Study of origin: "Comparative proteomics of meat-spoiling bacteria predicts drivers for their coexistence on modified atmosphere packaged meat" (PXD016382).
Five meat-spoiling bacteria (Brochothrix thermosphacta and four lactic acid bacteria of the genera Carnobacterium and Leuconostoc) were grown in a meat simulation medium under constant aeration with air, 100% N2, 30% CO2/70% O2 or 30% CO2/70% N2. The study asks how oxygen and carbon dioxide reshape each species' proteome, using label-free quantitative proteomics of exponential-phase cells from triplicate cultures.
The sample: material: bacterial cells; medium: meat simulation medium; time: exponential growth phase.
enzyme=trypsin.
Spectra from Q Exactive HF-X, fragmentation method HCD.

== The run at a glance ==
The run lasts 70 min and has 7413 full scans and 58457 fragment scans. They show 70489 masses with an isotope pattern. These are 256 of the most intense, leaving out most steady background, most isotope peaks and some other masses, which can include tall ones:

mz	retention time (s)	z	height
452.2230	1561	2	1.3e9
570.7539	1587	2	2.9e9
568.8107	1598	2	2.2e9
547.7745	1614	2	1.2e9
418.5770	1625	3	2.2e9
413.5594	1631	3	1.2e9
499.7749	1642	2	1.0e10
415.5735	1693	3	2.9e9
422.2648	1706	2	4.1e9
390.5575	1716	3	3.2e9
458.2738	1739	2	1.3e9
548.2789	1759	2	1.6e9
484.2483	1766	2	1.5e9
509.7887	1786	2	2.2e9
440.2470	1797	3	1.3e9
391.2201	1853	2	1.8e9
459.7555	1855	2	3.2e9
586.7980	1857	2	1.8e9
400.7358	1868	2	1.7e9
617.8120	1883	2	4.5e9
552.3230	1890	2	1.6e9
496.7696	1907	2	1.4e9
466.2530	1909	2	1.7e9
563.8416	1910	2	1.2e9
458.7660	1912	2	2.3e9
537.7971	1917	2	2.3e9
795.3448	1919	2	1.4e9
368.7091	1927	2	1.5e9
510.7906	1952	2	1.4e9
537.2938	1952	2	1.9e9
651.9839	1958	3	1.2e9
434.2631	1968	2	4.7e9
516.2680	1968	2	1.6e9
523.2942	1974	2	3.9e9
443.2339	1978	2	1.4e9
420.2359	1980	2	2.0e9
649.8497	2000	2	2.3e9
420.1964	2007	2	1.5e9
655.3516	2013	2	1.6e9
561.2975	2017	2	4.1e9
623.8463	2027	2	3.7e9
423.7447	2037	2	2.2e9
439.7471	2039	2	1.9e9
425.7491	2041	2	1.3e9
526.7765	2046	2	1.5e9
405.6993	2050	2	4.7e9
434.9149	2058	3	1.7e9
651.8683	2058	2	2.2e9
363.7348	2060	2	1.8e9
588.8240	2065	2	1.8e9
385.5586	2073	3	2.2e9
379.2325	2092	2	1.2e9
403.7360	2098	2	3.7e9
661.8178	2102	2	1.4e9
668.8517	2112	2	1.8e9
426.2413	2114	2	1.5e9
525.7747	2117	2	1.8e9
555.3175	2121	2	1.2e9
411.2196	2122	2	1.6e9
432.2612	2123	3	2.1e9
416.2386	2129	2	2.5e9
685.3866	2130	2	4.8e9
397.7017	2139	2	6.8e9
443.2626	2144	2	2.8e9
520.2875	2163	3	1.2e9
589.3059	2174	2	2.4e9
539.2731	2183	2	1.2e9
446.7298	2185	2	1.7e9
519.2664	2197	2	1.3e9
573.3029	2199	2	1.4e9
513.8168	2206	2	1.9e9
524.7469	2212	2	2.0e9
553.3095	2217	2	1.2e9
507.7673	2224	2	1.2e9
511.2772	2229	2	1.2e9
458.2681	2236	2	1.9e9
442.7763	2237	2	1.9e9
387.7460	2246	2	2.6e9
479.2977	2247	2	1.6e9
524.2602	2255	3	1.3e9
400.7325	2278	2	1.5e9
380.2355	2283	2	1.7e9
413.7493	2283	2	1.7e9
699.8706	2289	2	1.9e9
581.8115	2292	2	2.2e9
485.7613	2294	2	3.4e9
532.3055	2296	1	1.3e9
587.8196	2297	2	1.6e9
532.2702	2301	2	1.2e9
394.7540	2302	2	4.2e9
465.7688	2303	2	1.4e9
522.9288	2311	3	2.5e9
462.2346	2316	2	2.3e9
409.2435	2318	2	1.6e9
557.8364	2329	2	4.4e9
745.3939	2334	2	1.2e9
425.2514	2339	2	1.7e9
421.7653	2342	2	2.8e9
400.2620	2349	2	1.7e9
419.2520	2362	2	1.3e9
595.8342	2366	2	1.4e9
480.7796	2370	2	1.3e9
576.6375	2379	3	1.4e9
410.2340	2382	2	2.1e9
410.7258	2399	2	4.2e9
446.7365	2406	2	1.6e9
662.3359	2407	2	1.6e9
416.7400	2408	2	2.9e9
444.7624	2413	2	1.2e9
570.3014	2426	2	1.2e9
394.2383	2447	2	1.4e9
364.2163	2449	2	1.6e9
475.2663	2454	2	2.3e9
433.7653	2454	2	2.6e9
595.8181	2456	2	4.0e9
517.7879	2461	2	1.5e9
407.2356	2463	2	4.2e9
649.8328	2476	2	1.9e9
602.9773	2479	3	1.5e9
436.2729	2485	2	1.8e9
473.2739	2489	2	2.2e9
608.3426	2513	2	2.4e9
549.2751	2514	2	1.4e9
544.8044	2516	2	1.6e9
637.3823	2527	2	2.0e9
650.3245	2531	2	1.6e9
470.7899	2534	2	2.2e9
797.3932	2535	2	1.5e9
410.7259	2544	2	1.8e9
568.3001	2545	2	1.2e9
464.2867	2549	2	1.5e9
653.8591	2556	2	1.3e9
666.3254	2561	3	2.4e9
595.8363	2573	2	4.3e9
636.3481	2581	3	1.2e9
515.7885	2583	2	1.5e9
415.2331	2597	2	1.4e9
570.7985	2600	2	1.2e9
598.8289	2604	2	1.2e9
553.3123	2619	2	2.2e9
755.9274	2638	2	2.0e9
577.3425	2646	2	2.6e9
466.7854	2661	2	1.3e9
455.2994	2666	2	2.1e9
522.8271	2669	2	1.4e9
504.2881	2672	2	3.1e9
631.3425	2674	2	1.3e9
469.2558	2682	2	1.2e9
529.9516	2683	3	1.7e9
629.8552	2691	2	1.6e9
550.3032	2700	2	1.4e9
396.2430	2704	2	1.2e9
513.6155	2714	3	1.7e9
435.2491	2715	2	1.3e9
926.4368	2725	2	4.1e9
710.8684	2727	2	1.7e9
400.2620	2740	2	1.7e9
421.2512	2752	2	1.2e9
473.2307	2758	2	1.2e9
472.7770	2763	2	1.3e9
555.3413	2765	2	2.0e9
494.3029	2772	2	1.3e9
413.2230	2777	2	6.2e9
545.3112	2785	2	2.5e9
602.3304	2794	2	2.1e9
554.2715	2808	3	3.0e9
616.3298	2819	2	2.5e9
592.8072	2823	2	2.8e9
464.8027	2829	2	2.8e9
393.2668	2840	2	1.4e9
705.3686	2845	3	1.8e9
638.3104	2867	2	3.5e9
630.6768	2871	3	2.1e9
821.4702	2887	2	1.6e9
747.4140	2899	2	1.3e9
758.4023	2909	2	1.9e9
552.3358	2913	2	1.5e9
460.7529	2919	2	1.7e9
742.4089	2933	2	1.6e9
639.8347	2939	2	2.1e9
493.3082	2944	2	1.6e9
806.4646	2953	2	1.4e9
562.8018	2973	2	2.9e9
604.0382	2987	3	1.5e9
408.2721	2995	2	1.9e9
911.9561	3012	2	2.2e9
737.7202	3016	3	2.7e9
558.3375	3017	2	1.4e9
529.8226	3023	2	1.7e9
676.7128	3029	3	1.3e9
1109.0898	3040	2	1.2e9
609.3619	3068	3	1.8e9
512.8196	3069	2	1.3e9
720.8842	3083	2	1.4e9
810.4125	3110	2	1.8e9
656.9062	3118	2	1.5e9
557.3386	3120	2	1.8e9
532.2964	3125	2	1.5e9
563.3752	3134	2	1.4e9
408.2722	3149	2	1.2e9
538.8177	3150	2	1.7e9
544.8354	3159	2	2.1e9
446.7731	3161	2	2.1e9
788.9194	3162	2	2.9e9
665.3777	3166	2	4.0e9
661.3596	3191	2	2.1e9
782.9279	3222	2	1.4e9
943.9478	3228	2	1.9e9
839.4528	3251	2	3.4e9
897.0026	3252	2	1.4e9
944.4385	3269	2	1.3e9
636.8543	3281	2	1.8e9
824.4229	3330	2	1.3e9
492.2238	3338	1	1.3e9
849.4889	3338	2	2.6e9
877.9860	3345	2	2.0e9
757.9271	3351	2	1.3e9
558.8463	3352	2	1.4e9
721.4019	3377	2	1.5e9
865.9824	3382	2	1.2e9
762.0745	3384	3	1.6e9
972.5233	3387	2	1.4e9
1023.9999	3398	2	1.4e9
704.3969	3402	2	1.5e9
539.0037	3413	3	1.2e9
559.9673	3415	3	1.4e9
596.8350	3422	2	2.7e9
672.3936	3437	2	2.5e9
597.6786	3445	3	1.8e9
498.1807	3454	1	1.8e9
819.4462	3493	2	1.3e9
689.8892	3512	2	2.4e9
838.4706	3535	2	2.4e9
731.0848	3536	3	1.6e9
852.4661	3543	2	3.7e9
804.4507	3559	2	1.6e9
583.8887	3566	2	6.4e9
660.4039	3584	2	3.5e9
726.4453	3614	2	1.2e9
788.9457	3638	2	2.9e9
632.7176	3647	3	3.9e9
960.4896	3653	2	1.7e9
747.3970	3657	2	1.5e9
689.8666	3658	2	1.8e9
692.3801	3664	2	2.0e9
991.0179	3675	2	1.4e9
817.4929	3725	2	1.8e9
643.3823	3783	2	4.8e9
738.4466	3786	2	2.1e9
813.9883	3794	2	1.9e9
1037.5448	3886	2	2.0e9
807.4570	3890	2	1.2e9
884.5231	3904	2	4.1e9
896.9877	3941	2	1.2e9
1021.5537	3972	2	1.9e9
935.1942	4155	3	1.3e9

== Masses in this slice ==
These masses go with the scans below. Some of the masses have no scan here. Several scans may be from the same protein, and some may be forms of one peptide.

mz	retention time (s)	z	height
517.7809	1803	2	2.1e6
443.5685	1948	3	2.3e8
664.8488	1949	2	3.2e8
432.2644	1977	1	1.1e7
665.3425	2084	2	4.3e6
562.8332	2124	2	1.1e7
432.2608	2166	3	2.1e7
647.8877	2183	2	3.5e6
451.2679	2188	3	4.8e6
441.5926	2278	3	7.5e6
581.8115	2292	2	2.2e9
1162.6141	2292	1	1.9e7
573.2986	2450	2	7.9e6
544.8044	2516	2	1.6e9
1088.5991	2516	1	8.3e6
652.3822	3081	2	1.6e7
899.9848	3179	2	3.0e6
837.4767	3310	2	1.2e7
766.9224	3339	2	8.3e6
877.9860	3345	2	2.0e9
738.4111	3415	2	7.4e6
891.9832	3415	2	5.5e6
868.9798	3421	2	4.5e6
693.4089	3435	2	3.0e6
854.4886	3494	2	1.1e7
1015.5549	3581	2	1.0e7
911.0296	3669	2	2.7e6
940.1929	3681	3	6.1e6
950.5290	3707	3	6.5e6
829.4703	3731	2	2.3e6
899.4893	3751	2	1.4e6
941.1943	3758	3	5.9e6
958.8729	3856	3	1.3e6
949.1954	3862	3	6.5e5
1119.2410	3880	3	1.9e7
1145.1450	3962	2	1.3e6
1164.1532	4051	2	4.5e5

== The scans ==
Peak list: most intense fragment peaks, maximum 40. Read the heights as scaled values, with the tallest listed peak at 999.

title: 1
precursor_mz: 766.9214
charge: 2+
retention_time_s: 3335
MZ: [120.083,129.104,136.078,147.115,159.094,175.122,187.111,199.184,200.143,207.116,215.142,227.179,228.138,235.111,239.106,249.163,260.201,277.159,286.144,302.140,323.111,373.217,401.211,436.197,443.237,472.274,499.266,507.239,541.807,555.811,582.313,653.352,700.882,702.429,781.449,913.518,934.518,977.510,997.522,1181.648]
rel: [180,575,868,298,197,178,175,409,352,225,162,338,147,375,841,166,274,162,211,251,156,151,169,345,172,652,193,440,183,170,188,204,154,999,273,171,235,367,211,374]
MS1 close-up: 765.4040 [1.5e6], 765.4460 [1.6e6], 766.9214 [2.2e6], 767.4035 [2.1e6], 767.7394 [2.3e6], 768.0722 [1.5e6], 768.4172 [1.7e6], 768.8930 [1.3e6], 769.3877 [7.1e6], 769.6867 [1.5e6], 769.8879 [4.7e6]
Sequence: VSDVKPGQWLAIYG (medium, 70%); or VSDVKPGQWIAIYG (very low, 30%)
The sequence fits with Ile and with Leu.
Source protein: Alcohol dehydrogenase (adhP, A0A2X0PXZ1)
Explained peaks (first sequence): Imm-Y (136.078), y2 (239.106), b11 (1181.648), b3 (302.140), b9 (997.522), internal PGQWLA (653.352), Imm-W (159.094), b9 2+ (499.266), internal PGQWL (582.313), b2 (187.111), b10 2+ (555.811), b4 (401.211), a4 (373.217)

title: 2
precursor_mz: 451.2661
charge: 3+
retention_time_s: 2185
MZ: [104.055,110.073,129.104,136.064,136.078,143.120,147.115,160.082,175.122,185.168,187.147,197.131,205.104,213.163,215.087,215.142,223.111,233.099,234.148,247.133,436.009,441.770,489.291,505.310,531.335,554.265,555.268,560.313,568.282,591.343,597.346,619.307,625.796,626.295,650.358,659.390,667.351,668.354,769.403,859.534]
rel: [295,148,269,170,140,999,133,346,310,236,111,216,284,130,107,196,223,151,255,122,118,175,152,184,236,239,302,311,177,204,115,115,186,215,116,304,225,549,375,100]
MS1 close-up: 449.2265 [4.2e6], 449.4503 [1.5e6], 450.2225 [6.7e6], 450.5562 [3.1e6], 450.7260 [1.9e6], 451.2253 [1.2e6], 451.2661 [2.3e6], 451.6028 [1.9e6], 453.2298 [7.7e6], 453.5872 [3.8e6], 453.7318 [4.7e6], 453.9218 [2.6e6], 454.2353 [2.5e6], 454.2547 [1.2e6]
Sequence: [+57.0215]-LGGAHAAVITAVSK (low, 40%); or another sequence or form (low, 60%)
Source protein: Alcohol dehydrogenase (adhP, A0A2X0PXZ1), if the peptide is right
Explained peaks: a1 (143.120), y1-H2O (129.104), y2 (234.148), y13 2+ (591.343), y5 (505.310), Imm-H (110.073), y1 (147.115), b5 2+ (247.133), y9 (859.534)

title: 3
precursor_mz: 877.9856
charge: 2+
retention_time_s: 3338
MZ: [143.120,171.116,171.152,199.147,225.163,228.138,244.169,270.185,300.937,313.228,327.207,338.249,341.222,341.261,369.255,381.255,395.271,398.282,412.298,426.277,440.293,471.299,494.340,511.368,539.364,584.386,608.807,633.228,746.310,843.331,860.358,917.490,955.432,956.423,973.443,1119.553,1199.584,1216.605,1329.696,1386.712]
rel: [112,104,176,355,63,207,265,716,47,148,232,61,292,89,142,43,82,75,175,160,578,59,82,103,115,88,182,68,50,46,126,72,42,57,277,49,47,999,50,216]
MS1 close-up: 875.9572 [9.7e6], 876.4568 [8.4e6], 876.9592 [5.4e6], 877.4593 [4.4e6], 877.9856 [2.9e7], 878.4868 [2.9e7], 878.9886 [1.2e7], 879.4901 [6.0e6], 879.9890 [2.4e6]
Sequence: VVAVGLPSDSMDLNIPK (high, 99%)
Source protein: Alcohol dehydrogenase (adhP, A0A2X0PXZ1)
Explained peaks: y11 (1216.605), b3 (270.185), b2 (199.147), internal LNI (341.222), y2 (244.169), internal VAVG (327.207), y13 (1386.712), internal LN (228.138), y11 2+ (608.807), a2 (171.152), b5 (426.277), b4 (369.255), b6 (539.364), internal VA-CO (143.120), internal VA (171.116), a6 (511.368), a4 (341.261), y5 (584.386), a5 (398.282), y8 (917.490), internal PSDSMD (633.228), y4 (471.299), y12 (1329.696), y10 (1119.553), y11-NH3 (1199.584)

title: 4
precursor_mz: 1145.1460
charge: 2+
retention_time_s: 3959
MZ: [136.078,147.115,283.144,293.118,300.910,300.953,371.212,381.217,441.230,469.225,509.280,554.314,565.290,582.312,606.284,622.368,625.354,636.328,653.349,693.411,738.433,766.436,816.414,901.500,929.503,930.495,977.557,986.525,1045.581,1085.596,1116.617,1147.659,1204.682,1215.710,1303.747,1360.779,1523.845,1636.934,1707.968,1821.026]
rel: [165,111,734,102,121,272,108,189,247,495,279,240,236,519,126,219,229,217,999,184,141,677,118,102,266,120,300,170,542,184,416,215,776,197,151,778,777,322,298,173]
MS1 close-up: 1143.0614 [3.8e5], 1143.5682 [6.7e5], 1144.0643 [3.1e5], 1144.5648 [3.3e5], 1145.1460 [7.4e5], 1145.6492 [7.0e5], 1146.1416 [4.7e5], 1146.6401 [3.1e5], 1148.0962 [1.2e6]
Sequence: PGQWLAIYGVGGLGNLALQYAK (high, 99%)
Source protein: Alcohol dehydrogenase (adhP, A0A2X0PXZ1)
Explained peaks: b6 (653.349), y14 (1360.779), y15 (1523.845), y12 (1204.682), b3 (283.144), b7 (766.436), b5 (582.312), b4 (469.225), y16 (1636.934), y9 (977.557), y17 (1707.968), y4 (509.280), b8 (929.503), a4 (441.230), a5 (554.314), b5-NH3 (565.290), a6 (625.354), y5 (622.368), b6-NH3 (636.328), y11 (1147.659), y3 (381.217), y6 (693.411), b10 (1085.596), b9 (986.525), Imm-Y (136.078), y13 (1303.747), y1 (147.115), internal WLA (371.212)

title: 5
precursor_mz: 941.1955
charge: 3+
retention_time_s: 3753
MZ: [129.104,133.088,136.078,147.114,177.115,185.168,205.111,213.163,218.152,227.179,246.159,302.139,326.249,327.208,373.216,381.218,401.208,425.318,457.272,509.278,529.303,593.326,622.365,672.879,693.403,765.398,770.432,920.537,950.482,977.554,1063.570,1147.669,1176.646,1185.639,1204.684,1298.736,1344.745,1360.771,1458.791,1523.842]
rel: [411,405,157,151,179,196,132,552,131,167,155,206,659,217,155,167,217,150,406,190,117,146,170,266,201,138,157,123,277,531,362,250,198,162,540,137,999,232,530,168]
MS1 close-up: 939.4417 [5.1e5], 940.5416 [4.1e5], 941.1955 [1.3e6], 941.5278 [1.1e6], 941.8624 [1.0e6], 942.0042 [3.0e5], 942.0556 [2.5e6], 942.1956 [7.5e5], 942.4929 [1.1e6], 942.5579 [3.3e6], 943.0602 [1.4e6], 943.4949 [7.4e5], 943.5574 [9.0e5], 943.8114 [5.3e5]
Compared with scan 4, this peptide measures about 532.29 Da heavier. Shared peaks include scan 4's y4, y5, y6, y9, y11, y12, y14 and y15. Moved by the same mass: that scan's b6 to 1185.639 (b11 here), b7 to 1298.736 (b12 here).
Sequence: VSDVKPGQW[+3.9949]LAIYGVGGLGNLALQYAK (medium, 80%); or another sequence or form (very low, 20%)
Source protein: Alcohol dehydrogenase (adhP, A0A2X0PXZ1), if the peptide is right
Explained peaks: y12 (1204.684), y9 (977.554), y1-H2O (129.104), y11 (1147.669), y14 (1360.771), internal VGGL (327.208), b4 (401.208), b3 (302.139), y6 (693.403), y4 (509.278), y5 (622.365), y15 (1523.842), y3 (381.218), b11 (1185.639), Imm-Y (136.078), a4 (373.216), y1 (147.114), b11 2+ (593.326), b12 (1298.736), y2 (218.152), y8 (920.537), b5 (529.303)

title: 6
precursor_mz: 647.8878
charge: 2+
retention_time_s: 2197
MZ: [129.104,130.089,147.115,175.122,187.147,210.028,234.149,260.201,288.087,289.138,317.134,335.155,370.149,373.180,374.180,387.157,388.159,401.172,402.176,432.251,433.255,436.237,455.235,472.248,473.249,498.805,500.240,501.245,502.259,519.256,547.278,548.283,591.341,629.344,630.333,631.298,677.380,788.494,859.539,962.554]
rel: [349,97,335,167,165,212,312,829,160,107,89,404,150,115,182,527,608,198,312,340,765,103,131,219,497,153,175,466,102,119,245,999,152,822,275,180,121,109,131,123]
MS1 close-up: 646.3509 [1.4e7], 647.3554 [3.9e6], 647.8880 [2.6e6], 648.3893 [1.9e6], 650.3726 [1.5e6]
Sequence: LGGAHAAVITAVSK (fairly high, 90%)
Source protein: Alcohol dehydrogenase (adhP, A0A2X0PXZ1)
Explained peaks: y1-H2O (129.104), y1 (147.115), y2 (234.149), y10 2+ (498.805), y13 2+ (591.341), y9 (859.539), b11 (962.554), b8 (677.380), y8 (788.494), b5 (436.237), y1-NH3 (130.089)

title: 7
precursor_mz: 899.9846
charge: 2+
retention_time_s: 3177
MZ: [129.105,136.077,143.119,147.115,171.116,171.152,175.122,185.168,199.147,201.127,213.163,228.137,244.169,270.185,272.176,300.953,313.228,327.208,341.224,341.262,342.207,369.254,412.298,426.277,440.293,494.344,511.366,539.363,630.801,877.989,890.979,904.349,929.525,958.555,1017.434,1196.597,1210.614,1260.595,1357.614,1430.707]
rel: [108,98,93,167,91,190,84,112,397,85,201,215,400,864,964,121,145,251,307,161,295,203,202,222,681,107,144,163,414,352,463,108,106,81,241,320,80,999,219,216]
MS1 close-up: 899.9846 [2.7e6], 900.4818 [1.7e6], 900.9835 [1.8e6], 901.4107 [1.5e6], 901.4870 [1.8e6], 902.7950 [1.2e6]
Sequence: VVAVGLPSDS[+27.9949]M[+15.9949]DLNIPK (very low, 20%); or VVAVGLPS[+27.9949]DSM[+15.9949]DLNIPK (very low, 20%); or another sequence or form (low, 60%)
These differ only in where the modification sits.
Source protein: Alcohol dehydrogenase (adhP, A0A2X0PXZ1), if the peptide is right
Explained peaks (first sequence): y11 (1260.595), b3 (270.185), parent-H2O 2+ (890.979), y11 2+ (630.801), y2 (244.169), b2 (199.147), y11-CH4SO (1196.597), internal LNI (341.224), internal VAVG (327.208), b5 (426.277), y13 (1430.707), internal AVG (228.137), b4 (369.254), a2 (171.152), y1 (147.115), b6 (539.363), a4 (341.262), a6 (511.366), y1-H2O (129.105)

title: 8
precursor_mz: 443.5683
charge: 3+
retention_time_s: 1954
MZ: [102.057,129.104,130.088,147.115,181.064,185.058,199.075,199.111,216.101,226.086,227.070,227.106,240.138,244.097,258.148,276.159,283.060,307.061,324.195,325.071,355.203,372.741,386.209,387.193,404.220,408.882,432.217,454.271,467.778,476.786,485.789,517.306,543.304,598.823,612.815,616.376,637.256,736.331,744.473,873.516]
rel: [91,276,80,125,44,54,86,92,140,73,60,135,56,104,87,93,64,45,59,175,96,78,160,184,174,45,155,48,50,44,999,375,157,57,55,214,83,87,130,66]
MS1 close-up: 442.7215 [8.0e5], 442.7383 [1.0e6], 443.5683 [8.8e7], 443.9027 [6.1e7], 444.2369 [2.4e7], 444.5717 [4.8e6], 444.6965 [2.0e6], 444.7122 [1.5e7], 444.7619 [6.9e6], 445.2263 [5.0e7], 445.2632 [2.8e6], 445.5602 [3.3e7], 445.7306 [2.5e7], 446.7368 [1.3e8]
Sequence: NEDPEKVIQEK (high, 99%)
Source protein: Alcohol dehydrogenase (adhP, A0A2X0PXZ1)
Explained peaks: y8 2+ (485.789), y4 (517.306), y1-H2O (129.104), y5 (616.376), y3-NH3 (387.193), y3 (404.220), y3-H2O (386.209), y9 2+ (543.304), a2 (216.101), internal PE (227.106), y6 (744.473), y1 (147.115), b2 (244.097), internal PEK (355.203), y2 (276.159), internal PE-CO (199.111), Imm-E (102.057), y2-H2O (258.148), y1-NH3 (130.088), y6 2+ (372.741), b2-H2O (226.086), y7 (873.516), b2-NH3 (227.070), y8 3+ (324.195), y10-H2O 2+ (598.823), internal PEKV (454.271), y8-H2O 2+ (476.786)

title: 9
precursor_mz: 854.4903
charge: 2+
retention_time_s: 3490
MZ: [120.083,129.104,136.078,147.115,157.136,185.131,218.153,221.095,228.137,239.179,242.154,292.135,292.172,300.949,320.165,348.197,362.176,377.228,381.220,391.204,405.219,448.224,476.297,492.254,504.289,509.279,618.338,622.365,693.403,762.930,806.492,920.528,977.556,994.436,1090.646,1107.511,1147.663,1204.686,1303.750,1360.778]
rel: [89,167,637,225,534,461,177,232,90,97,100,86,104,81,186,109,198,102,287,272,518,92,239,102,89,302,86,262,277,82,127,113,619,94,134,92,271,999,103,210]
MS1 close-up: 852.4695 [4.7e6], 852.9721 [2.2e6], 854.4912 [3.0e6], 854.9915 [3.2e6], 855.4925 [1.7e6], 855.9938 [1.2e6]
Relative to scan 4, the neutral mass is about 581.31 Da lighter. Shared peaks include scan 4's y4, y5, y6, y9, y11, y12, y13 and y14. Moved by the same mass: scan 4's b7 to 185.131 (b2 here), b8 to 348.197 (b3 here), b9 to 405.219 (b4 here), b10 to 504.289 (b5 here).
Sequence: AIYGVGGLGNLALQYAK (high, 99%)
Source protein: Alcohol dehydrogenase (adhP, A0A2X0PXZ1)
Explained peaks: y12 (1204.686), Imm-Y (136.078), y9 (977.556), a2 (157.136), b4 (405.219), b2 (185.131), y4 (509.279), y3 (381.220), y6 (693.403), y11 (1147.663), y5 (622.365), a5 (476.297), internal YG (221.095), y1 (147.115), y14 (1360.778), internal YGV (320.165), y2 (218.153), y1-H2O (129.104), y10 (1090.646), y7 (806.492), y8 (920.528), b3 (348.197), y13 (1303.750), y4-NH3 (492.254), internal LQ (242.154), internal NL (228.137), b5 (504.289), b7 (618.338), internal QY (292.135)

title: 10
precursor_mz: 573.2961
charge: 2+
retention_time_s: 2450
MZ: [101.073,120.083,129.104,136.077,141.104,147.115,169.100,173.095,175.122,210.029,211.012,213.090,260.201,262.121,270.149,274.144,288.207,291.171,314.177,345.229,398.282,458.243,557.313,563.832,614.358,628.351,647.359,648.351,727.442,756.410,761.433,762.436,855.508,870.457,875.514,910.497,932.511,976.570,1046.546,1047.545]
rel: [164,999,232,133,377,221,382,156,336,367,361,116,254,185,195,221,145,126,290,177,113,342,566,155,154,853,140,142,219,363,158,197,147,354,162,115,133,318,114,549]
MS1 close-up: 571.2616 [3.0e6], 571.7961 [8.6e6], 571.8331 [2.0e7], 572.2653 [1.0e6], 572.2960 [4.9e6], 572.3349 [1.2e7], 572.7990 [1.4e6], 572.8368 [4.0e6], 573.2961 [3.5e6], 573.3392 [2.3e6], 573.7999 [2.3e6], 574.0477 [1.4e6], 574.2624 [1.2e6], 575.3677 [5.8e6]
Sequence: GAFNQAVN[-17.0265]SVR (medium, 70%); or another sequence or form (very low, 30%)
Source protein: Alcohol dehydrogenase (adhP, A0A2X0PXZ1), if the peptide is right
Explained peaks: Imm-F (120.083), y6 (628.351), y5 (557.313), y7 (756.410), y8 (870.457), y4 (458.243), y1 (175.122), a2 (101.073)

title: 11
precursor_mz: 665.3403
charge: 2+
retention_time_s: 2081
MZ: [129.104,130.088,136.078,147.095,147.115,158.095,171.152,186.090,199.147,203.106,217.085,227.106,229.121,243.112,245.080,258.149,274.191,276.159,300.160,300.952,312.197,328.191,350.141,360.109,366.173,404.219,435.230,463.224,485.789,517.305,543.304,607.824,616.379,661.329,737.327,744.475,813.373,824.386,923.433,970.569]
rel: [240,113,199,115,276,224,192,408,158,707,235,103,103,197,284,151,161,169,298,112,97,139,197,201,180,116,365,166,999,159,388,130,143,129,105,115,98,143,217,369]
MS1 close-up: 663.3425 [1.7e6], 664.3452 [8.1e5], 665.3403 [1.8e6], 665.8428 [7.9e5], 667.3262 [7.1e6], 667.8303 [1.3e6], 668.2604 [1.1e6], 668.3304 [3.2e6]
Against scan 8, the neutral mass is about 0.98 Da heavier. Shared peaks include that scan's y1, y2, y3, y4, y5, y6, y8 2+ and y9 2+. Shifted by that mass: scan 8's b2 to 245.080.
Sequence: N[+0.9840]EDPEKVIQEK (high, 99%)
Source protein: Alcohol dehydrogenase (adhP, A0A2X0PXZ1)
Explained peaks: y8 2+ (485.789), y9 2+ (543.304), y8 (970.569), b2 (245.080), y1 (147.115), y1-H2O (129.104), a2 (217.085), b3 (360.109), y2 (276.159), y4 (517.305), y2-H2O (258.149), y5 (616.379), y10 2+ (607.824), y3 (404.219), y6 (744.475), y1-NH3 (130.088), internal PE (227.106), b7 (813.373)

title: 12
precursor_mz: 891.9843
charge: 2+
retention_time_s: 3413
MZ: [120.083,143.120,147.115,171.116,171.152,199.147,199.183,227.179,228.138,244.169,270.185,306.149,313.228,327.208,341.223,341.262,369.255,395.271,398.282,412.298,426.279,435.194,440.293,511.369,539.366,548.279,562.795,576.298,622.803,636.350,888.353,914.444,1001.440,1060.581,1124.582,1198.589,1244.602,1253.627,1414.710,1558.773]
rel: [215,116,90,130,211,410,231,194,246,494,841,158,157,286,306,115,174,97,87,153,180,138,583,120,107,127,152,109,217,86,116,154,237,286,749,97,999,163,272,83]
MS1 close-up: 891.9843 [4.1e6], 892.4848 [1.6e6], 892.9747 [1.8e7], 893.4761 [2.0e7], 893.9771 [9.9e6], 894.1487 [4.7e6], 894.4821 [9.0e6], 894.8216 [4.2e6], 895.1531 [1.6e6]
Sequence: VVAVGLPS[+27.9949]DSMDLNIPK (very low, 20%); or VVAVGLPSDS[+27.9949]MDLNIPK (very low, 15%); or another sequence or form (medium, 65%)
These differ only in where the modification sits.
Source protein: Alcohol dehydrogenase (adhP, A0A2X0PXZ1), if the peptide is right
Explained peaks (first sequence): y11 (1244.602), b3 (270.185), y2 (244.169), b2 (199.147), internal LNI (341.223), internal VAVG (327.208), y13 (1414.710), internal LN (228.138), y11 2+ (622.803), a2 (171.152), b5 (426.279), b4 (369.255), internal VA (171.116), a6 (511.369), internal VA-CO (143.120), a4 (341.262), b6 (539.366), y1 (147.115), a5 (398.282)

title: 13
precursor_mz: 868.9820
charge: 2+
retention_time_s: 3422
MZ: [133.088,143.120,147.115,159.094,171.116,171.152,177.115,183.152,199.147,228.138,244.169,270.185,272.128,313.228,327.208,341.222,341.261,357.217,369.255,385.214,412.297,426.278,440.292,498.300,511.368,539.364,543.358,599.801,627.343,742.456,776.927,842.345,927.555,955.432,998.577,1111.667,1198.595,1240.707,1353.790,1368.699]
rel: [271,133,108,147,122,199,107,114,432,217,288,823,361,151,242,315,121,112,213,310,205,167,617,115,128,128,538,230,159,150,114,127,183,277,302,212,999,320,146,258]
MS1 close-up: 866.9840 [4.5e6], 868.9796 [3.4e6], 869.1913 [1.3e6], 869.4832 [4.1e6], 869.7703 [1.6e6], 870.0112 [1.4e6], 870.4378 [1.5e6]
Sequence: VVAVGLPSD[-18.0106]SMDLNIPK (very low, 10%); or VVAVGLPSDSMD[-18.0106]LNIPK (very low, 10%); or VVAVGLPS[-18.0106]DSMDLNIPK (very low, 10%); or VVAVGLPSDS[-18.0106]MDLNIPK (very low, 10%); or another sequence or form (low, 60%)
These differ only in where the modification sits.
Source protein: Alcohol dehydrogenase (adhP, A0A2X0PXZ1), if the peptide is right
Explained peaks (first sequence): y11 (1198.595), b3 (270.185), b2 (199.147), internal LNI (341.222), y2 (244.169), y13 (1368.699), internal VAVG (327.208), y11 2+ (599.801), internal AVG (228.138), b4 (369.255), a2 (171.152), b5 (426.278), b6 (539.364), a6 (511.368), a4 (341.261), y1 (147.115)

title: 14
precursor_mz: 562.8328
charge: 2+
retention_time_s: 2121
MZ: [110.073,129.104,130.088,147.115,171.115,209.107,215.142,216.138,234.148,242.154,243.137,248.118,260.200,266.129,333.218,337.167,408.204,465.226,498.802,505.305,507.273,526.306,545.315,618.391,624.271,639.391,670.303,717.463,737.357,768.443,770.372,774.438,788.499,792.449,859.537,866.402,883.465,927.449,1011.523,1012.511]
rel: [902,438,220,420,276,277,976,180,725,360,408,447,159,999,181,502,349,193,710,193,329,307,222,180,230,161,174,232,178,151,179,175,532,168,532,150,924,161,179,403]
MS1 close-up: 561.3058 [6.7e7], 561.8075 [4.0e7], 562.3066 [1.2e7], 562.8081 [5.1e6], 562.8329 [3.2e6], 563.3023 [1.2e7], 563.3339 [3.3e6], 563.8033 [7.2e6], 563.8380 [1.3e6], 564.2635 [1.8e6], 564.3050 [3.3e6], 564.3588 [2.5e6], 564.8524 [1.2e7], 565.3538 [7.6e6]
Compared with scan 6, the neutral mass is about 170.11 Da lighter. The peaks in common include that scan's y1, y2, y8, y9 and y10 2+. Moved by the same mass: that scan's b5 to 266.129 (b3 here), b8 to 507.273 (b6 here), b11 to 792.449 (b9 here).
Sequence: GAHAAVITAVSK (high, 99%)
Source protein: Alcohol dehydrogenase (adhP, A0A2X0PXZ1)
Explained peaks: b3 (266.129), internal IT (215.142), Imm-H (110.073), y2 (234.148), y10 2+ (498.802), y8 (788.499), y9 (859.537), b4 (337.167), b3-H2O (248.118), y1-H2O (129.104), y1 (147.115), internal AAV (242.154), b5 (408.204), b6 (507.273), internal AH (209.107), internal AV (171.115), y7 (717.463), y1-NH3 (130.088), y5 (505.305), y3 (333.218), y6 (618.391), y2-H2O (216.138), b9-H2O (774.438), b9 (792.449)

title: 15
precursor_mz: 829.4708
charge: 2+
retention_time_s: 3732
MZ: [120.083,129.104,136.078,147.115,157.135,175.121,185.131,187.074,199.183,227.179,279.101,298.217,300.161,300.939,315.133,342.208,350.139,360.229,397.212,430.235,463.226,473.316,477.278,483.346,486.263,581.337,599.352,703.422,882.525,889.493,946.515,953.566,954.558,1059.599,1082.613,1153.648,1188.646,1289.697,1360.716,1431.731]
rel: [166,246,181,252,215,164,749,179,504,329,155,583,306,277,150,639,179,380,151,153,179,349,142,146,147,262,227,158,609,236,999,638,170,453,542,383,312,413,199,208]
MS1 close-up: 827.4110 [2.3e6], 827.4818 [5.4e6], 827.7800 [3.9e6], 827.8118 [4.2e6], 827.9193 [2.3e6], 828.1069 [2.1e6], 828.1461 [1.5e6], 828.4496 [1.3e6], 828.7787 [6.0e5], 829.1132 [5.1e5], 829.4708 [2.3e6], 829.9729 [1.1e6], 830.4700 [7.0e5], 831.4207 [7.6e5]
Sequence: LALATELGADMVINVK (fairly high, 90%)
Source protein: Alcohol dehydrogenase (adhP, A0A2X0PXZ1)
Explained peaks: y9 (946.515), b2 (185.131), b3 (298.217), y10 (1059.599), y12 (1289.697), y3 (360.229), y4 (473.316), y11 (1188.646), internal ELG (300.161), b6-H2O (581.337), y1 (147.115), y1-H2O (129.104), y8 (889.493), b6 (599.352), a2 (157.135), internal AD (187.074), y6 (703.422)

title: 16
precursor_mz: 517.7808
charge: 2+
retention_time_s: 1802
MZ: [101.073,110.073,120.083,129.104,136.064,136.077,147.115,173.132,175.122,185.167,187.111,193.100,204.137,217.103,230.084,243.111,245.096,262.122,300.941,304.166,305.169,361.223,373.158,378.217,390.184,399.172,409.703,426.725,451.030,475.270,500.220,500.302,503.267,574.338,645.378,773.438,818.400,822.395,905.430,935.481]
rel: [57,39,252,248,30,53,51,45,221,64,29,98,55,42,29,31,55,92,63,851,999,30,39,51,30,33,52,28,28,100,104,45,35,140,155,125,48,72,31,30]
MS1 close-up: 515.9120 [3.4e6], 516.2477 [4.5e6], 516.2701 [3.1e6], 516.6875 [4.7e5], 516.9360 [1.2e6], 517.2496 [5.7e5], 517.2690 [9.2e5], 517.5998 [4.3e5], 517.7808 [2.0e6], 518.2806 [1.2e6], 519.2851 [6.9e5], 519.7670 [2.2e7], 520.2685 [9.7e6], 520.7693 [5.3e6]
Sequence: FNQAVNSVR (high, 99%)
Source protein: Alcohol dehydrogenase (adhP, A0A2X0PXZ1)
Explained peaks: Imm-F (120.083), y1 (175.122), y6 (645.378), y5 (574.338), y7 (773.438), y4 (475.270), b2 (262.122), Imm-Q (101.073), b2-NH3 (245.096), y7-H2O 2+ (378.217), b3-NH3 (373.158), y3 (361.223), b3 (390.184)

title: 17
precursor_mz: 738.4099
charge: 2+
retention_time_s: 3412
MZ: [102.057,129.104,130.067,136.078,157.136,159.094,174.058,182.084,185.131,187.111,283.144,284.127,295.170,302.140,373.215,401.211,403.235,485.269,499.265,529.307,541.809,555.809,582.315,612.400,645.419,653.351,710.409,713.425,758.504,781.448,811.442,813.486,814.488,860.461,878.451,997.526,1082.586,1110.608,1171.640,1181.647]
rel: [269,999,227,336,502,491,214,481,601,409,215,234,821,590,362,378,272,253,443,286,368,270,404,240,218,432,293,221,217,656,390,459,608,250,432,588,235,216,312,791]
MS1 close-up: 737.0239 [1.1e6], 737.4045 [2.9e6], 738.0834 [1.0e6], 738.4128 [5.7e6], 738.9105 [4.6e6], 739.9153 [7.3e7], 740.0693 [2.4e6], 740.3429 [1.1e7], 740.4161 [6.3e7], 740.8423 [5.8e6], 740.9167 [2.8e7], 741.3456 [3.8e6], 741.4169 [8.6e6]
Sequence: VSDVKPGQWLAIY (medium, 70%); or VSDVKPGQWIAIY (very low, 30%)
The sequence fits with Ile and with Leu.
Source protein: Alcohol dehydrogenase (adhP, A0A2X0PXZ1)
Explained peaks (first sequence): y2 (295.170), b11 (1181.647), internal LA (185.131), b3 (302.140), b9 (997.526), internal LA-CO (157.136), Imm-W (159.094), y1 (182.084), b9 2+ (499.265), internal PGQWLA (653.351), b2 (187.111), internal PGQWL (582.315), b8 (811.442), b4 (401.211), a4 (373.215), Imm-Y (136.078), b5 (529.307), b10 2+ (555.809), b3-H2O (284.127), b10 (1110.608), internal PGQ (283.144)

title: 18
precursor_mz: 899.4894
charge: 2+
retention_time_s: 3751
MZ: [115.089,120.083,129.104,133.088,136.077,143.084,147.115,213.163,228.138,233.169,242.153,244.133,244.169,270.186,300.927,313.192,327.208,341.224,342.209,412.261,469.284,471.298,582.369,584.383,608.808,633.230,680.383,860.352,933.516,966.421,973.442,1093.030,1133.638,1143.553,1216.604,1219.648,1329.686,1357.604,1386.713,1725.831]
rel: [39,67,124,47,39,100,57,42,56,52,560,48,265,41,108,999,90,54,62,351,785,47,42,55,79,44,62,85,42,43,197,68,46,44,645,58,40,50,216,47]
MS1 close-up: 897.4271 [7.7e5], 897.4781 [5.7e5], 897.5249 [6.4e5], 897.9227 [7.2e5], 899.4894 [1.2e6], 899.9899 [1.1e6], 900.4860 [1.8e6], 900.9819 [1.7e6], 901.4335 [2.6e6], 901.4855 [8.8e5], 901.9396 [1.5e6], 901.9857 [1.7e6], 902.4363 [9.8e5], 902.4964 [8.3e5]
Against scan 3, this peptide measures about 43.01 Da heavier. Shared peaks include that scan's y2, y4, y5, y11, y11 2+, y12 and y13. Shifted by that mass: that scan's b2 to 242.153, b3 to 313.192, b4 to 412.261, b5 to 469.284, b6 to 582.369.
Sequence: [+43.0058]-VVAVGLPSDSMDLNIPK (fairly high, 90%)
Source protein: Alcohol dehydrogenase (adhP, A0A2X0PXZ1)
Explained peaks: b3 (313.192), b5 (469.284), y11 (1216.604), b2 (242.153), b4 (412.261), y2 (244.169), y13 (1386.713), y1-H2O (129.104), b1 (143.084), internal VAVG (327.208), y11 2+ (608.808), y1 (147.115), internal LN (228.138), y5 (584.383), internal LNI (341.224), y4 (471.298), internal PSDSMD (633.230), b6 (582.369), internal VAV (270.186), y12 (1329.686), a1 (115.089)

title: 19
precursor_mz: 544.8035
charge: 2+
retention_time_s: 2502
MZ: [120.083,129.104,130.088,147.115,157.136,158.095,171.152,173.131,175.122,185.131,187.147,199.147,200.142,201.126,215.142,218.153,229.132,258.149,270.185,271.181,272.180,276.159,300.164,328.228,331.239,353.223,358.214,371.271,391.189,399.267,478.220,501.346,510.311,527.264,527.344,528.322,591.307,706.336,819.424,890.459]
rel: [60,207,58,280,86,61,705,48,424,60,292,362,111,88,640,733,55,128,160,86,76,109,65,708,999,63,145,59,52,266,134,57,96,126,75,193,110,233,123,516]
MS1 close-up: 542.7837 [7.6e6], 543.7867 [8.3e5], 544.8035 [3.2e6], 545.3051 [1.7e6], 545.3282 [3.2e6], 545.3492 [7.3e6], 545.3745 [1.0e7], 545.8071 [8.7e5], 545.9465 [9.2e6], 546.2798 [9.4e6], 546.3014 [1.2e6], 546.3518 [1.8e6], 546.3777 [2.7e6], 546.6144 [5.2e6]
Sequence: VVAIDISDEK (high, 99%)
Source protein: Alcohol dehydrogenase (adhP, A0A2X0PXZ1)
Explained peaks: a2 (171.152), y8 (890.459), b2 (199.147), y1 (147.115), y6 (706.336), y1-H2O (129.104), b3 (270.185), y4 (478.220), y2-H2O (258.149), y7 (819.424), y5 (591.307), y2 (276.159), y1-NH3 (130.088), y3 (391.189)

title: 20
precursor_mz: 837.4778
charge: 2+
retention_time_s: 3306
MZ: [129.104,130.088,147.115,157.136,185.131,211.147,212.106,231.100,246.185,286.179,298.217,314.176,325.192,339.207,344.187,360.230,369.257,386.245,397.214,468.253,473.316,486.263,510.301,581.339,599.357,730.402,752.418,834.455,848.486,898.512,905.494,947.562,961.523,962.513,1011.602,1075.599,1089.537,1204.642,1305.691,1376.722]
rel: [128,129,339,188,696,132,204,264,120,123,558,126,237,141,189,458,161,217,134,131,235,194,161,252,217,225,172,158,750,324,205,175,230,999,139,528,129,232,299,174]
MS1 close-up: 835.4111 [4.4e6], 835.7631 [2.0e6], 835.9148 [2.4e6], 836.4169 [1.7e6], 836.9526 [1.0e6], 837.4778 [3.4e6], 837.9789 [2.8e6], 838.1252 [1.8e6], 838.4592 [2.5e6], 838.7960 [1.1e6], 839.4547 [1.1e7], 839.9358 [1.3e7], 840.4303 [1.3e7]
Relative to scan 15, the neutral mass is about 16.01 Da heavier. The peaks in common include that scan's b2, b3, y1, y3 and y4. Shifted by that mass: scan 15's y8 to 905.494, y9 to 962.513, y10 to 1075.599, y11 to 1204.642, y12 to 1305.691.
Sequence: LALATELGADM[+15.9949]VINVK (high, 99%)
Source protein: Alcohol dehydrogenase (adhP, A0A2X0PXZ1)
Explained peaks: y9 (962.513), b2 (185.131), b3 (298.217), y10 (1075.599), y3 (360.230), y1 (147.115), y9-CH4SO (898.512), y12 (1305.691), internal TE (231.100), b6-H2O (581.339), y4 (473.316), y11 (1204.642), y8 (905.494), internal TEL (344.187), a2 (157.136), y13 (1376.722), b4 (369.257), y7 (834.455), y10-CH4SO (1011.602), y1-NH3 (130.088), y1-H2O (129.104), internal LAT (286.179), y2 (246.185)

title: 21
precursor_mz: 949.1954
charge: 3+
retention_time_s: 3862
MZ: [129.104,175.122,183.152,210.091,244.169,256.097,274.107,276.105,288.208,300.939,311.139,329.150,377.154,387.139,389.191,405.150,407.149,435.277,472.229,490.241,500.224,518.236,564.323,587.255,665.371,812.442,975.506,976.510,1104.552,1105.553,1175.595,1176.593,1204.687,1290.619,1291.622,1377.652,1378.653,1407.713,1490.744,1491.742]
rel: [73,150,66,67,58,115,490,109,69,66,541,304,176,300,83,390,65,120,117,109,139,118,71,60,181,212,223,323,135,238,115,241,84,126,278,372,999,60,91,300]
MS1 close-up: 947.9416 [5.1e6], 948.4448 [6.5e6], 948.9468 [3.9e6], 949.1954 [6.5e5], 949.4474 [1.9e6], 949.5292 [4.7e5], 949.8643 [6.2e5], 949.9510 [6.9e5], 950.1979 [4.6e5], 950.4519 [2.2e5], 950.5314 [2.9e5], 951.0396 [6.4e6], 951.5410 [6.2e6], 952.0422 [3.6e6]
Sequence: VSDVKPGQWLAIYGVGGLGNLALQYAK[+27.9949] (very low, 25%); or another sequence or form (medium, 75%)
Source protein: Alcohol dehydrogenase (adhP, A0A2X0PXZ1), if the peptide is right
Explained peaks: b7-H2O (665.371)

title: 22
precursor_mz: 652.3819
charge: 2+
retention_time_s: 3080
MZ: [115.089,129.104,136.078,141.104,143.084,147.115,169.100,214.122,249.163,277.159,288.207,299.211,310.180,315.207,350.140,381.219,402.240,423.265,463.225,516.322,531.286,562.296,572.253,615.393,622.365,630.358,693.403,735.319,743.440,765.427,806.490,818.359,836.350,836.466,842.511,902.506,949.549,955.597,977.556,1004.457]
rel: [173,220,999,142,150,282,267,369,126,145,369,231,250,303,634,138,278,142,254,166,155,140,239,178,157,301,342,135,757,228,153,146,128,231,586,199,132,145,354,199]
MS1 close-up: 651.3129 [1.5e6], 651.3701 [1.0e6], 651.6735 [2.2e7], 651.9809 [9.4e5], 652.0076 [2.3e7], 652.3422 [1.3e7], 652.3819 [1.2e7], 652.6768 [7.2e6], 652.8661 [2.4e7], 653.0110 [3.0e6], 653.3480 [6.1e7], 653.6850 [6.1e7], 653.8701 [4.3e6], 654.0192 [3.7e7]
Relative to scan 9, this peptide measures about 404.22 Da lighter. The peaks in common include that scan's y1, y3, y5, y6, y7 and y9. Moved by the same mass: scan 9's b7 to 214.122 (b3 here).
Sequence: VGGLGNLALQYAK (high, 99%)
Source protein: Alcohol dehydrogenase (adhP, A0A2X0PXZ1)
Explained peaks: Imm-Y (136.078), b3 (214.122), y9 (977.556), y6 (693.403), y1 (147.115), a2 (129.104), y5 (622.365), y7 (806.490), y3 (381.219)

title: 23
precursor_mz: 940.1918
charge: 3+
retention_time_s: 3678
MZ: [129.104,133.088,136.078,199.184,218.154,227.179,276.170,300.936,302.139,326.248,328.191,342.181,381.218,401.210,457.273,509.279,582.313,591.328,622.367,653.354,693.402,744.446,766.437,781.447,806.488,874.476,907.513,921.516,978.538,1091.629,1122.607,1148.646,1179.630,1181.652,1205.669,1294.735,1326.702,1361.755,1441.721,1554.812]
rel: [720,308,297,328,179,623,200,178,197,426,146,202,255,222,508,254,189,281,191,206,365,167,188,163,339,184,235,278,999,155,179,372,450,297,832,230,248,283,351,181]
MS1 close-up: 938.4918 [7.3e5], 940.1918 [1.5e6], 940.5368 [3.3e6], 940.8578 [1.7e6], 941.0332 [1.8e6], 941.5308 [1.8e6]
Relative to scan 4, this peptide measures about 529.28 Da heavier. The peaks in common include that scan's y3, y4, y5 and y6.
Sequence: VSDVKPGQWLAIYGVGGLGN[+0.9840]LALQYAK (high, 98%)
Source protein: Alcohol dehydrogenase (adhP, A0A2X0PXZ1)
Explained peaks: y9 (978.538), y12 (1205.669), y1-H2O (129.104), y11 (1148.646), y6 (693.402), y7 (806.488), Imm-Y (136.078), b11 (1181.652), y14 (1361.755), b11 2+ (591.328), y8 (921.516), y3 (381.218), y4 (509.279), b12 (1294.735), b4 (401.210), internal PGQWLA (653.354), b3 (302.139), y5 (622.367), internal PGQWL (582.313), y2 (218.154), y10 (1091.629)

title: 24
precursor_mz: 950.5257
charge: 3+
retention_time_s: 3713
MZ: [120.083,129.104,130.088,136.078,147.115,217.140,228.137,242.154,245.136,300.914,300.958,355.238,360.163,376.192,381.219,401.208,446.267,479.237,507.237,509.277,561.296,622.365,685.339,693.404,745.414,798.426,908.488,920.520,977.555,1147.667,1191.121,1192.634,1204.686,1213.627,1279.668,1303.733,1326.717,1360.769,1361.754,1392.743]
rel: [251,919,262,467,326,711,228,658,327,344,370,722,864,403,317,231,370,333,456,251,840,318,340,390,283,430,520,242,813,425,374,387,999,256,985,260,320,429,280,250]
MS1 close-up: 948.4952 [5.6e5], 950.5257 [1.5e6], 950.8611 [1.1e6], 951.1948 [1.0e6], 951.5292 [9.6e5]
Sequence: no peptide assigned

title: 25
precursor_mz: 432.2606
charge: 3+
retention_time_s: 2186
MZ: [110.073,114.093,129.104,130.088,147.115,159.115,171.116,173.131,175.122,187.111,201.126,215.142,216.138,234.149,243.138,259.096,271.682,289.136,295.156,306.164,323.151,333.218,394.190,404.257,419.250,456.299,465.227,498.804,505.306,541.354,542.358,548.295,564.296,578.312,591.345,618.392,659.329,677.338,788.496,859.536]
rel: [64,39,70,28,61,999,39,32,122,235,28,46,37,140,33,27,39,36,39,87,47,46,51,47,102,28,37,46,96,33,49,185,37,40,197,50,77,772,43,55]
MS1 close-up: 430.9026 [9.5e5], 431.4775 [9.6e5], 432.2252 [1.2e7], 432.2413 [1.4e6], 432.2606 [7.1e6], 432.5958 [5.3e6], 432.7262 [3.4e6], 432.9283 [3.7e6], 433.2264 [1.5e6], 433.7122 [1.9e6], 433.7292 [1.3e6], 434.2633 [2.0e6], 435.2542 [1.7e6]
The same neutral mass as scan 6, at another charge and at about the same time. Recurring here: that scan's y1, y2, y8, y9, y10 2+ and y13 2+.
Sequence: LGGAHAAVITAVSK (high, 99%)
Source protein: Alcohol dehydrogenase (adhP, A0A2X0PXZ1)
Explained peaks: y13 2+ (591.345), y2 (234.149), y5 (505.306), y1-H2O (129.104), Imm-H (110.073), y1 (147.115), y9 (859.536), y6 (618.392), internal GGAH (323.151), y4 (404.257), y3 (333.218), y10 2+ (498.804), y8 (788.496), b7 (578.312), b2 (171.116), y2-H2O (216.138), y1-NH3 (130.088)

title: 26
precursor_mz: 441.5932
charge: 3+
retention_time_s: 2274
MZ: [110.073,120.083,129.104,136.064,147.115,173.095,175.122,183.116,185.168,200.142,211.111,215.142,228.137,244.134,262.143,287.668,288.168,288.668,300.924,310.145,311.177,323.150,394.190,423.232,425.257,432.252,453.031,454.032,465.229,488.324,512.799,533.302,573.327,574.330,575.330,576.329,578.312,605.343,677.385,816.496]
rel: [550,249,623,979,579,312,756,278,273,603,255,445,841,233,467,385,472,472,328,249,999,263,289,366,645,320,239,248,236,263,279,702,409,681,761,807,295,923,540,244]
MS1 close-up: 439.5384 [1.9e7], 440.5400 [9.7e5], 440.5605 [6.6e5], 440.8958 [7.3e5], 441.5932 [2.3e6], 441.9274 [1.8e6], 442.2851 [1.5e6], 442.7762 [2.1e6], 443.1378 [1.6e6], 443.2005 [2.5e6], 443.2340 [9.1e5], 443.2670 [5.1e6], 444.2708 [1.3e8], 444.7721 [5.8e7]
Against scan 6, the neutral mass is about 28.00 Da heavier. Shared peaks include scan 6's b8 and y1. Shifted by that mass, divided by the ion's charge: scan 6's y2 to 262.143, y8 to 816.496, y10 2+ to 512.799, y13 2+ to 605.343.
Sequence: LGGAHAAVITAVS[+27.9949]K (fairly high, 90%)
Source protein: Alcohol dehydrogenase (adhP, A0A2X0PXZ1)
Explained peaks: y13 2+ (605.343), b3 (228.137), y5 (533.302), y1-H2O (129.104), a3 (200.142), y1 (147.115), Imm-H (110.073), b8 (677.385), y2 (262.143), y4 (432.252), b7 (578.312), y10 2+ (512.799), internal GGAH (323.150), y8 (816.496), y2-H2O (244.134)

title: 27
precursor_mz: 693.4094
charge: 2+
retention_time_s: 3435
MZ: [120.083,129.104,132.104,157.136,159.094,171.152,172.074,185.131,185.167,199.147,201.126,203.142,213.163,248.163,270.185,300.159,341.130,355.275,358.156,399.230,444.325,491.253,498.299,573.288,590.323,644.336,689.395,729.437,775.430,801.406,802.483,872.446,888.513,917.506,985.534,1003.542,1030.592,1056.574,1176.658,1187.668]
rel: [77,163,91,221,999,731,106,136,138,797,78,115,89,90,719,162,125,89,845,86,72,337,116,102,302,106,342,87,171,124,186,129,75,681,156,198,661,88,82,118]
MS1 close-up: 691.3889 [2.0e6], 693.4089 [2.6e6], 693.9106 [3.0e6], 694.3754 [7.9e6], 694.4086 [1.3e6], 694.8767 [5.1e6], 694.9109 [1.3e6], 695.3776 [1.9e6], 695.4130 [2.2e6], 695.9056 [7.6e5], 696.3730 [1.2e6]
Compared with scan 19, this peptide measures about 297.21 Da heavier. Shared peaks include scan 19's b2 and b3. Moved by the same mass: that scan's y1 to 444.325 (y4 here), y4 to 775.430 (y7 here), y5 to 888.513 (y8 here), y6 to 1003.542 (y9 here), y8 to 1187.668 (y11 here).
Sequence: VVAIDISDEKLAL (high, 99%)
Source protein: Alcohol dehydrogenase (adhP, A0A2X0PXZ1)
Explained peaks: b2 (199.147), a2 (171.152), b3 (270.185), y9 (1003.542), y7 (775.430), internal AID (300.159), y9-H2O (985.534), y2-H2O (185.131), y11 (1187.668), b5 (498.299), y2 (203.142), y1 (132.104), internal VAID (399.230), y8 (888.513), y4 (444.325)

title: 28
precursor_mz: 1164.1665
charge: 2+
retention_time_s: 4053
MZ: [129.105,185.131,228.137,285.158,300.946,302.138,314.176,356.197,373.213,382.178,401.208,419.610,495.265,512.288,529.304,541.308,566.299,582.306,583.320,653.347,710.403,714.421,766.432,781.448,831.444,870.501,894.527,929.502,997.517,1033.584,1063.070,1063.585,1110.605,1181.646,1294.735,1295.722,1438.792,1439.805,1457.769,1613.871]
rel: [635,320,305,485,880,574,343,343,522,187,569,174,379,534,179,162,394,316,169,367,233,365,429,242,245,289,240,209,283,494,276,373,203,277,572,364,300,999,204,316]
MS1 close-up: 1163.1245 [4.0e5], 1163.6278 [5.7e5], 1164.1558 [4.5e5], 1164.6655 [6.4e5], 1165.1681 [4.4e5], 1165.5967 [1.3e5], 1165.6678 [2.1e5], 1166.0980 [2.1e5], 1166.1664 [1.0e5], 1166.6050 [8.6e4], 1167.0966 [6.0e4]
Against scan 23, this peptide measures about 491.24 Da lighter. The peaks in common include that scan's b3, b4, b11 and b12. Shifted by that mass: scan 23's y12 to 714.421 (y8 here), y14 to 870.501 (y10 here).
Sequence: VSDVKPGQWLAIYGVGGLGNLAL (fairly high, 90%)
Source protein: Alcohol dehydrogenase (adhP, A0A2X0PXZ1)
Explained peaks: b13-H2O (1439.805), b3 (302.138), b12 (1294.735), b4 (401.208), a4 (373.213), y11 (1033.584), internal LGN (285.158), internal PGQWLA (653.347), y8 (714.421), internal GNLA (356.197), y2-H2O (185.131), b15 (1613.871), internal PGQWL (582.306), internal GGL (228.137), y10 (870.501), b9 (997.517), b11 (1181.646), b21 2+ (1063.070), b13 (1457.769), b10 (1110.605), b5 (529.304)

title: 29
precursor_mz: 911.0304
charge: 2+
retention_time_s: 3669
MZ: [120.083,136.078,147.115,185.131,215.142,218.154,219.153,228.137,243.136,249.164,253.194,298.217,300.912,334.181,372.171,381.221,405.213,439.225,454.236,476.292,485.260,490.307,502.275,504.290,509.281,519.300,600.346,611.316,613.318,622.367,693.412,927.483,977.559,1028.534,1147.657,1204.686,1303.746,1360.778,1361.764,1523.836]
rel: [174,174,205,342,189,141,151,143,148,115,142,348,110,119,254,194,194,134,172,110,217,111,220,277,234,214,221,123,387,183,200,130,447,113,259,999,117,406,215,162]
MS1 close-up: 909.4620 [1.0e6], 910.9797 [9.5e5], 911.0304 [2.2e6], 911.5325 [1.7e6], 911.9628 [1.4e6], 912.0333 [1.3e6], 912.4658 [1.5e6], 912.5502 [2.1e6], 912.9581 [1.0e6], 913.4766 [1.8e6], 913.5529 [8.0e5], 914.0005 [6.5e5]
Against scan 9, the neutral mass is about 113.08 Da heavier. Shared peaks include that scan's y4, y5, y6, y9, y11, y12, y13 and y14. Shifted by that mass: scan 9's b2 to 298.217 (b3 here).
Sequence: LAIYGVGGLGNLALQYAK (high, 99%)
Source protein: Alcohol dehydrogenase (adhP, A0A2X0PXZ1)
Explained peaks: y12 (1204.686), y9 (977.559), y14 (1360.778), b3 (298.217), b2 (185.131), y11 (1147.657), y4 (509.281), y1 (147.115), y6 (693.412), y3 (381.221), y5 (622.367), Imm-Y (136.078), y15 (1523.836), internal NL (228.137), y2 (218.154), internal IYG (334.181), y13 (1303.746)

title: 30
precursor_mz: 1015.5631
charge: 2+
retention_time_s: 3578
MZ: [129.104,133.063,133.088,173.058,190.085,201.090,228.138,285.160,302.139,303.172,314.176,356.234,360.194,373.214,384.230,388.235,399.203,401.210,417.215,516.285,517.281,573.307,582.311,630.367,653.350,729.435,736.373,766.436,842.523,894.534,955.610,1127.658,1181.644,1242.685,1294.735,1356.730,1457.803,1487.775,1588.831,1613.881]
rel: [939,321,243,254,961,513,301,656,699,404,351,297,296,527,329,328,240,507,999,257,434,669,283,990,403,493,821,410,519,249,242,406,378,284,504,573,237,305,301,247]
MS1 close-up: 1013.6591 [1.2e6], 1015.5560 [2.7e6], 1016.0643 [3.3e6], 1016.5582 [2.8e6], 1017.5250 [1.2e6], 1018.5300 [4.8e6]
Against scan 28, the neutral mass is about 297.21 Da lighter. The peaks in common include that scan's b3, b4, b11, b12 and b15. Moved by the same mass: that scan's y8 to 417.215 (y5 here), y10 to 573.307 (y7 here), y11 to 736.373 (y8 here).
Sequence: VSDVKPGQWLAIYGVGGLGN (fairly high, 90%)
Source protein: Alcohol dehydrogenase (adhP, A0A2X0PXZ1)
Explained peaks: y5 (417.215), y2 (190.085), y8 (736.373), b3 (302.139), y7 (573.307), y3-H2O (285.160), a4 (373.214), b4 (401.210), b12 (1294.735), y3 (303.172), internal PGQWLA (653.350), b11 (1181.644), y1 (133.063), internal GGL (228.138), y4 (360.194), internal PGQWL (582.311), y6 (516.285), y2-NH3 (173.058), b15 (1613.881), b13 (1457.803)

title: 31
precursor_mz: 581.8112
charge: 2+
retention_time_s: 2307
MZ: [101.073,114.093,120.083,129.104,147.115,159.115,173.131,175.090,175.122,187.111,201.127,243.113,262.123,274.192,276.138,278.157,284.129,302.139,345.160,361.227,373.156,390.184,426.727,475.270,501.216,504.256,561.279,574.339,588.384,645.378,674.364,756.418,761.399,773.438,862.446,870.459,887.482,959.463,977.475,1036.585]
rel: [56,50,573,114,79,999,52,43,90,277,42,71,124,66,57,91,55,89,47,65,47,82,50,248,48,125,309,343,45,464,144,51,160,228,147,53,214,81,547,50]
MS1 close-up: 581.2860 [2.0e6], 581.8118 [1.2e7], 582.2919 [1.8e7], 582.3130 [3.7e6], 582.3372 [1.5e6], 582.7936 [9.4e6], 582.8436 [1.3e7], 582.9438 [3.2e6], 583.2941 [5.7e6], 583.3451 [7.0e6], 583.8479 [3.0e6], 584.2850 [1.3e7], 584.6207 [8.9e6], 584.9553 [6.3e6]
Against scan 16, this peptide measures about 128.06 Da heavier. Recurring here: that scan's y1, y3, y4, y5, y6 and y7. Moved by the same mass: that scan's b2 to 390.184 (b4 here).
Sequence: GAFNQAVNSVR (high, 99%)
Source protein: Alcohol dehydrogenase (adhP, A0A2X0PXZ1)
Explained peaks: Imm-F (120.083), y6 (645.378), y5 (574.339), y4 (475.270), y7 (773.438), y8 (887.482), y1 (175.122), b4 (390.184), y2 (274.192), y3 (361.227), b3 (276.138), a2 (101.073), y8-NH3 (870.459), y7-NH3 (756.418), b5-NH3 (501.216), b4-NH3 (373.156)
Probably co-isolated: SVDTSLGPEMK/2 at m/z 582.29, with y1 (147.115), b2 (187.111), y2 (278.157), b3 (302.139), y4 (504.256), y5 (561.279), y6 (674.364), y7 (761.399), y8 (862.446), y9 (977.475)

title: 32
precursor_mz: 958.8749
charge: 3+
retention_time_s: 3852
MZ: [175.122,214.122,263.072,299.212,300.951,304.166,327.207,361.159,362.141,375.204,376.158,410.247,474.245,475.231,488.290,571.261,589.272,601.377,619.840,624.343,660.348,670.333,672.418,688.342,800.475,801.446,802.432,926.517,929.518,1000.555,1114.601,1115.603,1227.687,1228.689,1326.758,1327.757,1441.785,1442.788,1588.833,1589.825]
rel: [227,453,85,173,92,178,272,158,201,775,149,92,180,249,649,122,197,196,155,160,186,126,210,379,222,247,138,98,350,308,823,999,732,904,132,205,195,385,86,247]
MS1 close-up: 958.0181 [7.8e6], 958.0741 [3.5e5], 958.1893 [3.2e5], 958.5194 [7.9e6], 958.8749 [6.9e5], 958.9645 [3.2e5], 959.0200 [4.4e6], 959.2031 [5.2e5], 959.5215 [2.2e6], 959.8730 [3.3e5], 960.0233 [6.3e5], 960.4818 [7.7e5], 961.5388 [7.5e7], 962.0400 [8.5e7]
Sequence: no reliable match

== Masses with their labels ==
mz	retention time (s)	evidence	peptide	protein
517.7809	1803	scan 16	FNQAVNSVR	adhP
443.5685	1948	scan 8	NEDPEKVIQEK	adhP
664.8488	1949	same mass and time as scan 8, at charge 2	NEDPEKVIQEK	adhP
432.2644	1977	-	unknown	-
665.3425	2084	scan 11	N[+0.9840]EDPEKVIQEK	adhP
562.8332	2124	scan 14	GAHAAVITAVSK	adhP
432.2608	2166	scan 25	LGGAHAAVITAVSK	adhP
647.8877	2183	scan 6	LGGAHAAVITAVSK	adhP
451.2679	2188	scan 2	[+57.0215]-LGGAHAAVITAVSK (only a guess)	adhP, if the peptide is right
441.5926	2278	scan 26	LGGAHAAVITAVS[+27.9949]K	adhP
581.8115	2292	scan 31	GAFNQAVNSVR	adhP
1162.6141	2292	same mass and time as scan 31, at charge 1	GAFNQAVNSVR	adhP
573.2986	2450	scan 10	GAFNQAVN[-17.0265]SVR (uncertain)	adhP, if the peptide is right
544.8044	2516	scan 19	VVAIDISDEK	adhP
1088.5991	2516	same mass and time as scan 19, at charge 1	VVAIDISDEK	adhP
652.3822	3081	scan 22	VGGLGNLALQYAK	adhP
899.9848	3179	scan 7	VVAVGLPSDS[+27.9949]M[+15.9949]DLNIPK (only a guess)	adhP, if the peptide is right
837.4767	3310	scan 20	LALATELGADM[+15.9949]VINVK	adhP
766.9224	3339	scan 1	VSDVKPGQWLAIYG (I or L uncertain)	adhP
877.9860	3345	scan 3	VVAVGLPSDSMDLNIPK	adhP
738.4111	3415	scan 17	VSDVKPGQWLAIY (I or L uncertain)	adhP
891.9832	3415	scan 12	VVAVGLPS[+27.9949]DSMDLNIPK (only a guess)	adhP, if the peptide is right
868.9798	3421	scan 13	VVAVGLPSD[-18.0106]SMDLNIPK (only a guess)	adhP, if the peptide is right
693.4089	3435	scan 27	VVAIDISDEKLAL	adhP
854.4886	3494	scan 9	AIYGVGGLGNLALQYAK	adhP
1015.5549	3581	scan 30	VSDVKPGQWLAIYGVGGLGN	adhP
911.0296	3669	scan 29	LAIYGVGGLGNLALQYAK	adhP
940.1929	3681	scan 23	VSDVKPGQWLAIYGVGGLGN[+0.9840]LALQYAK	adhP
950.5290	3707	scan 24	unknown	-
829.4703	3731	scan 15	LALATELGADMVINVK	adhP
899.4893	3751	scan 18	[+43.0058]-VVAVGLPSDSMDLNIPK	adhP
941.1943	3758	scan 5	VSDVKPGQW[+3.9949]LAIYGVGGLGNLALQYAK (uncertain)	adhP, if the peptide is right
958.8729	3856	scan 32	unknown	-
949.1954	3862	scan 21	VSDVKPGQWLAIYGVGGLGNLALQYAK[+27.9949] (only a guess)	adhP, if the peptide is right
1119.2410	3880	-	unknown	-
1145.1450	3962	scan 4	PGQWLAIYGVGGLGNLALQYAK	adhP
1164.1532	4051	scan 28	VSDVKPGQWLAIYGVGGLGNLAL	adhP

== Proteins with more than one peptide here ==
- Scans 1, 3, 4, 6, 8, 9, 11, 14, 15, 16, 17, 18, 19, 20, 22, 23, 25, 26, 27, 28, 29, 30 and 31: 18 peptides of Alcohol dehydrogenase (adhP, A0A2X0PXZ1). These scans cover residues 158-184, 191-252 and 257-273 of its 338 residues. Scans 2, 5, 7, 10, 12, 13 and 21 may belong here too.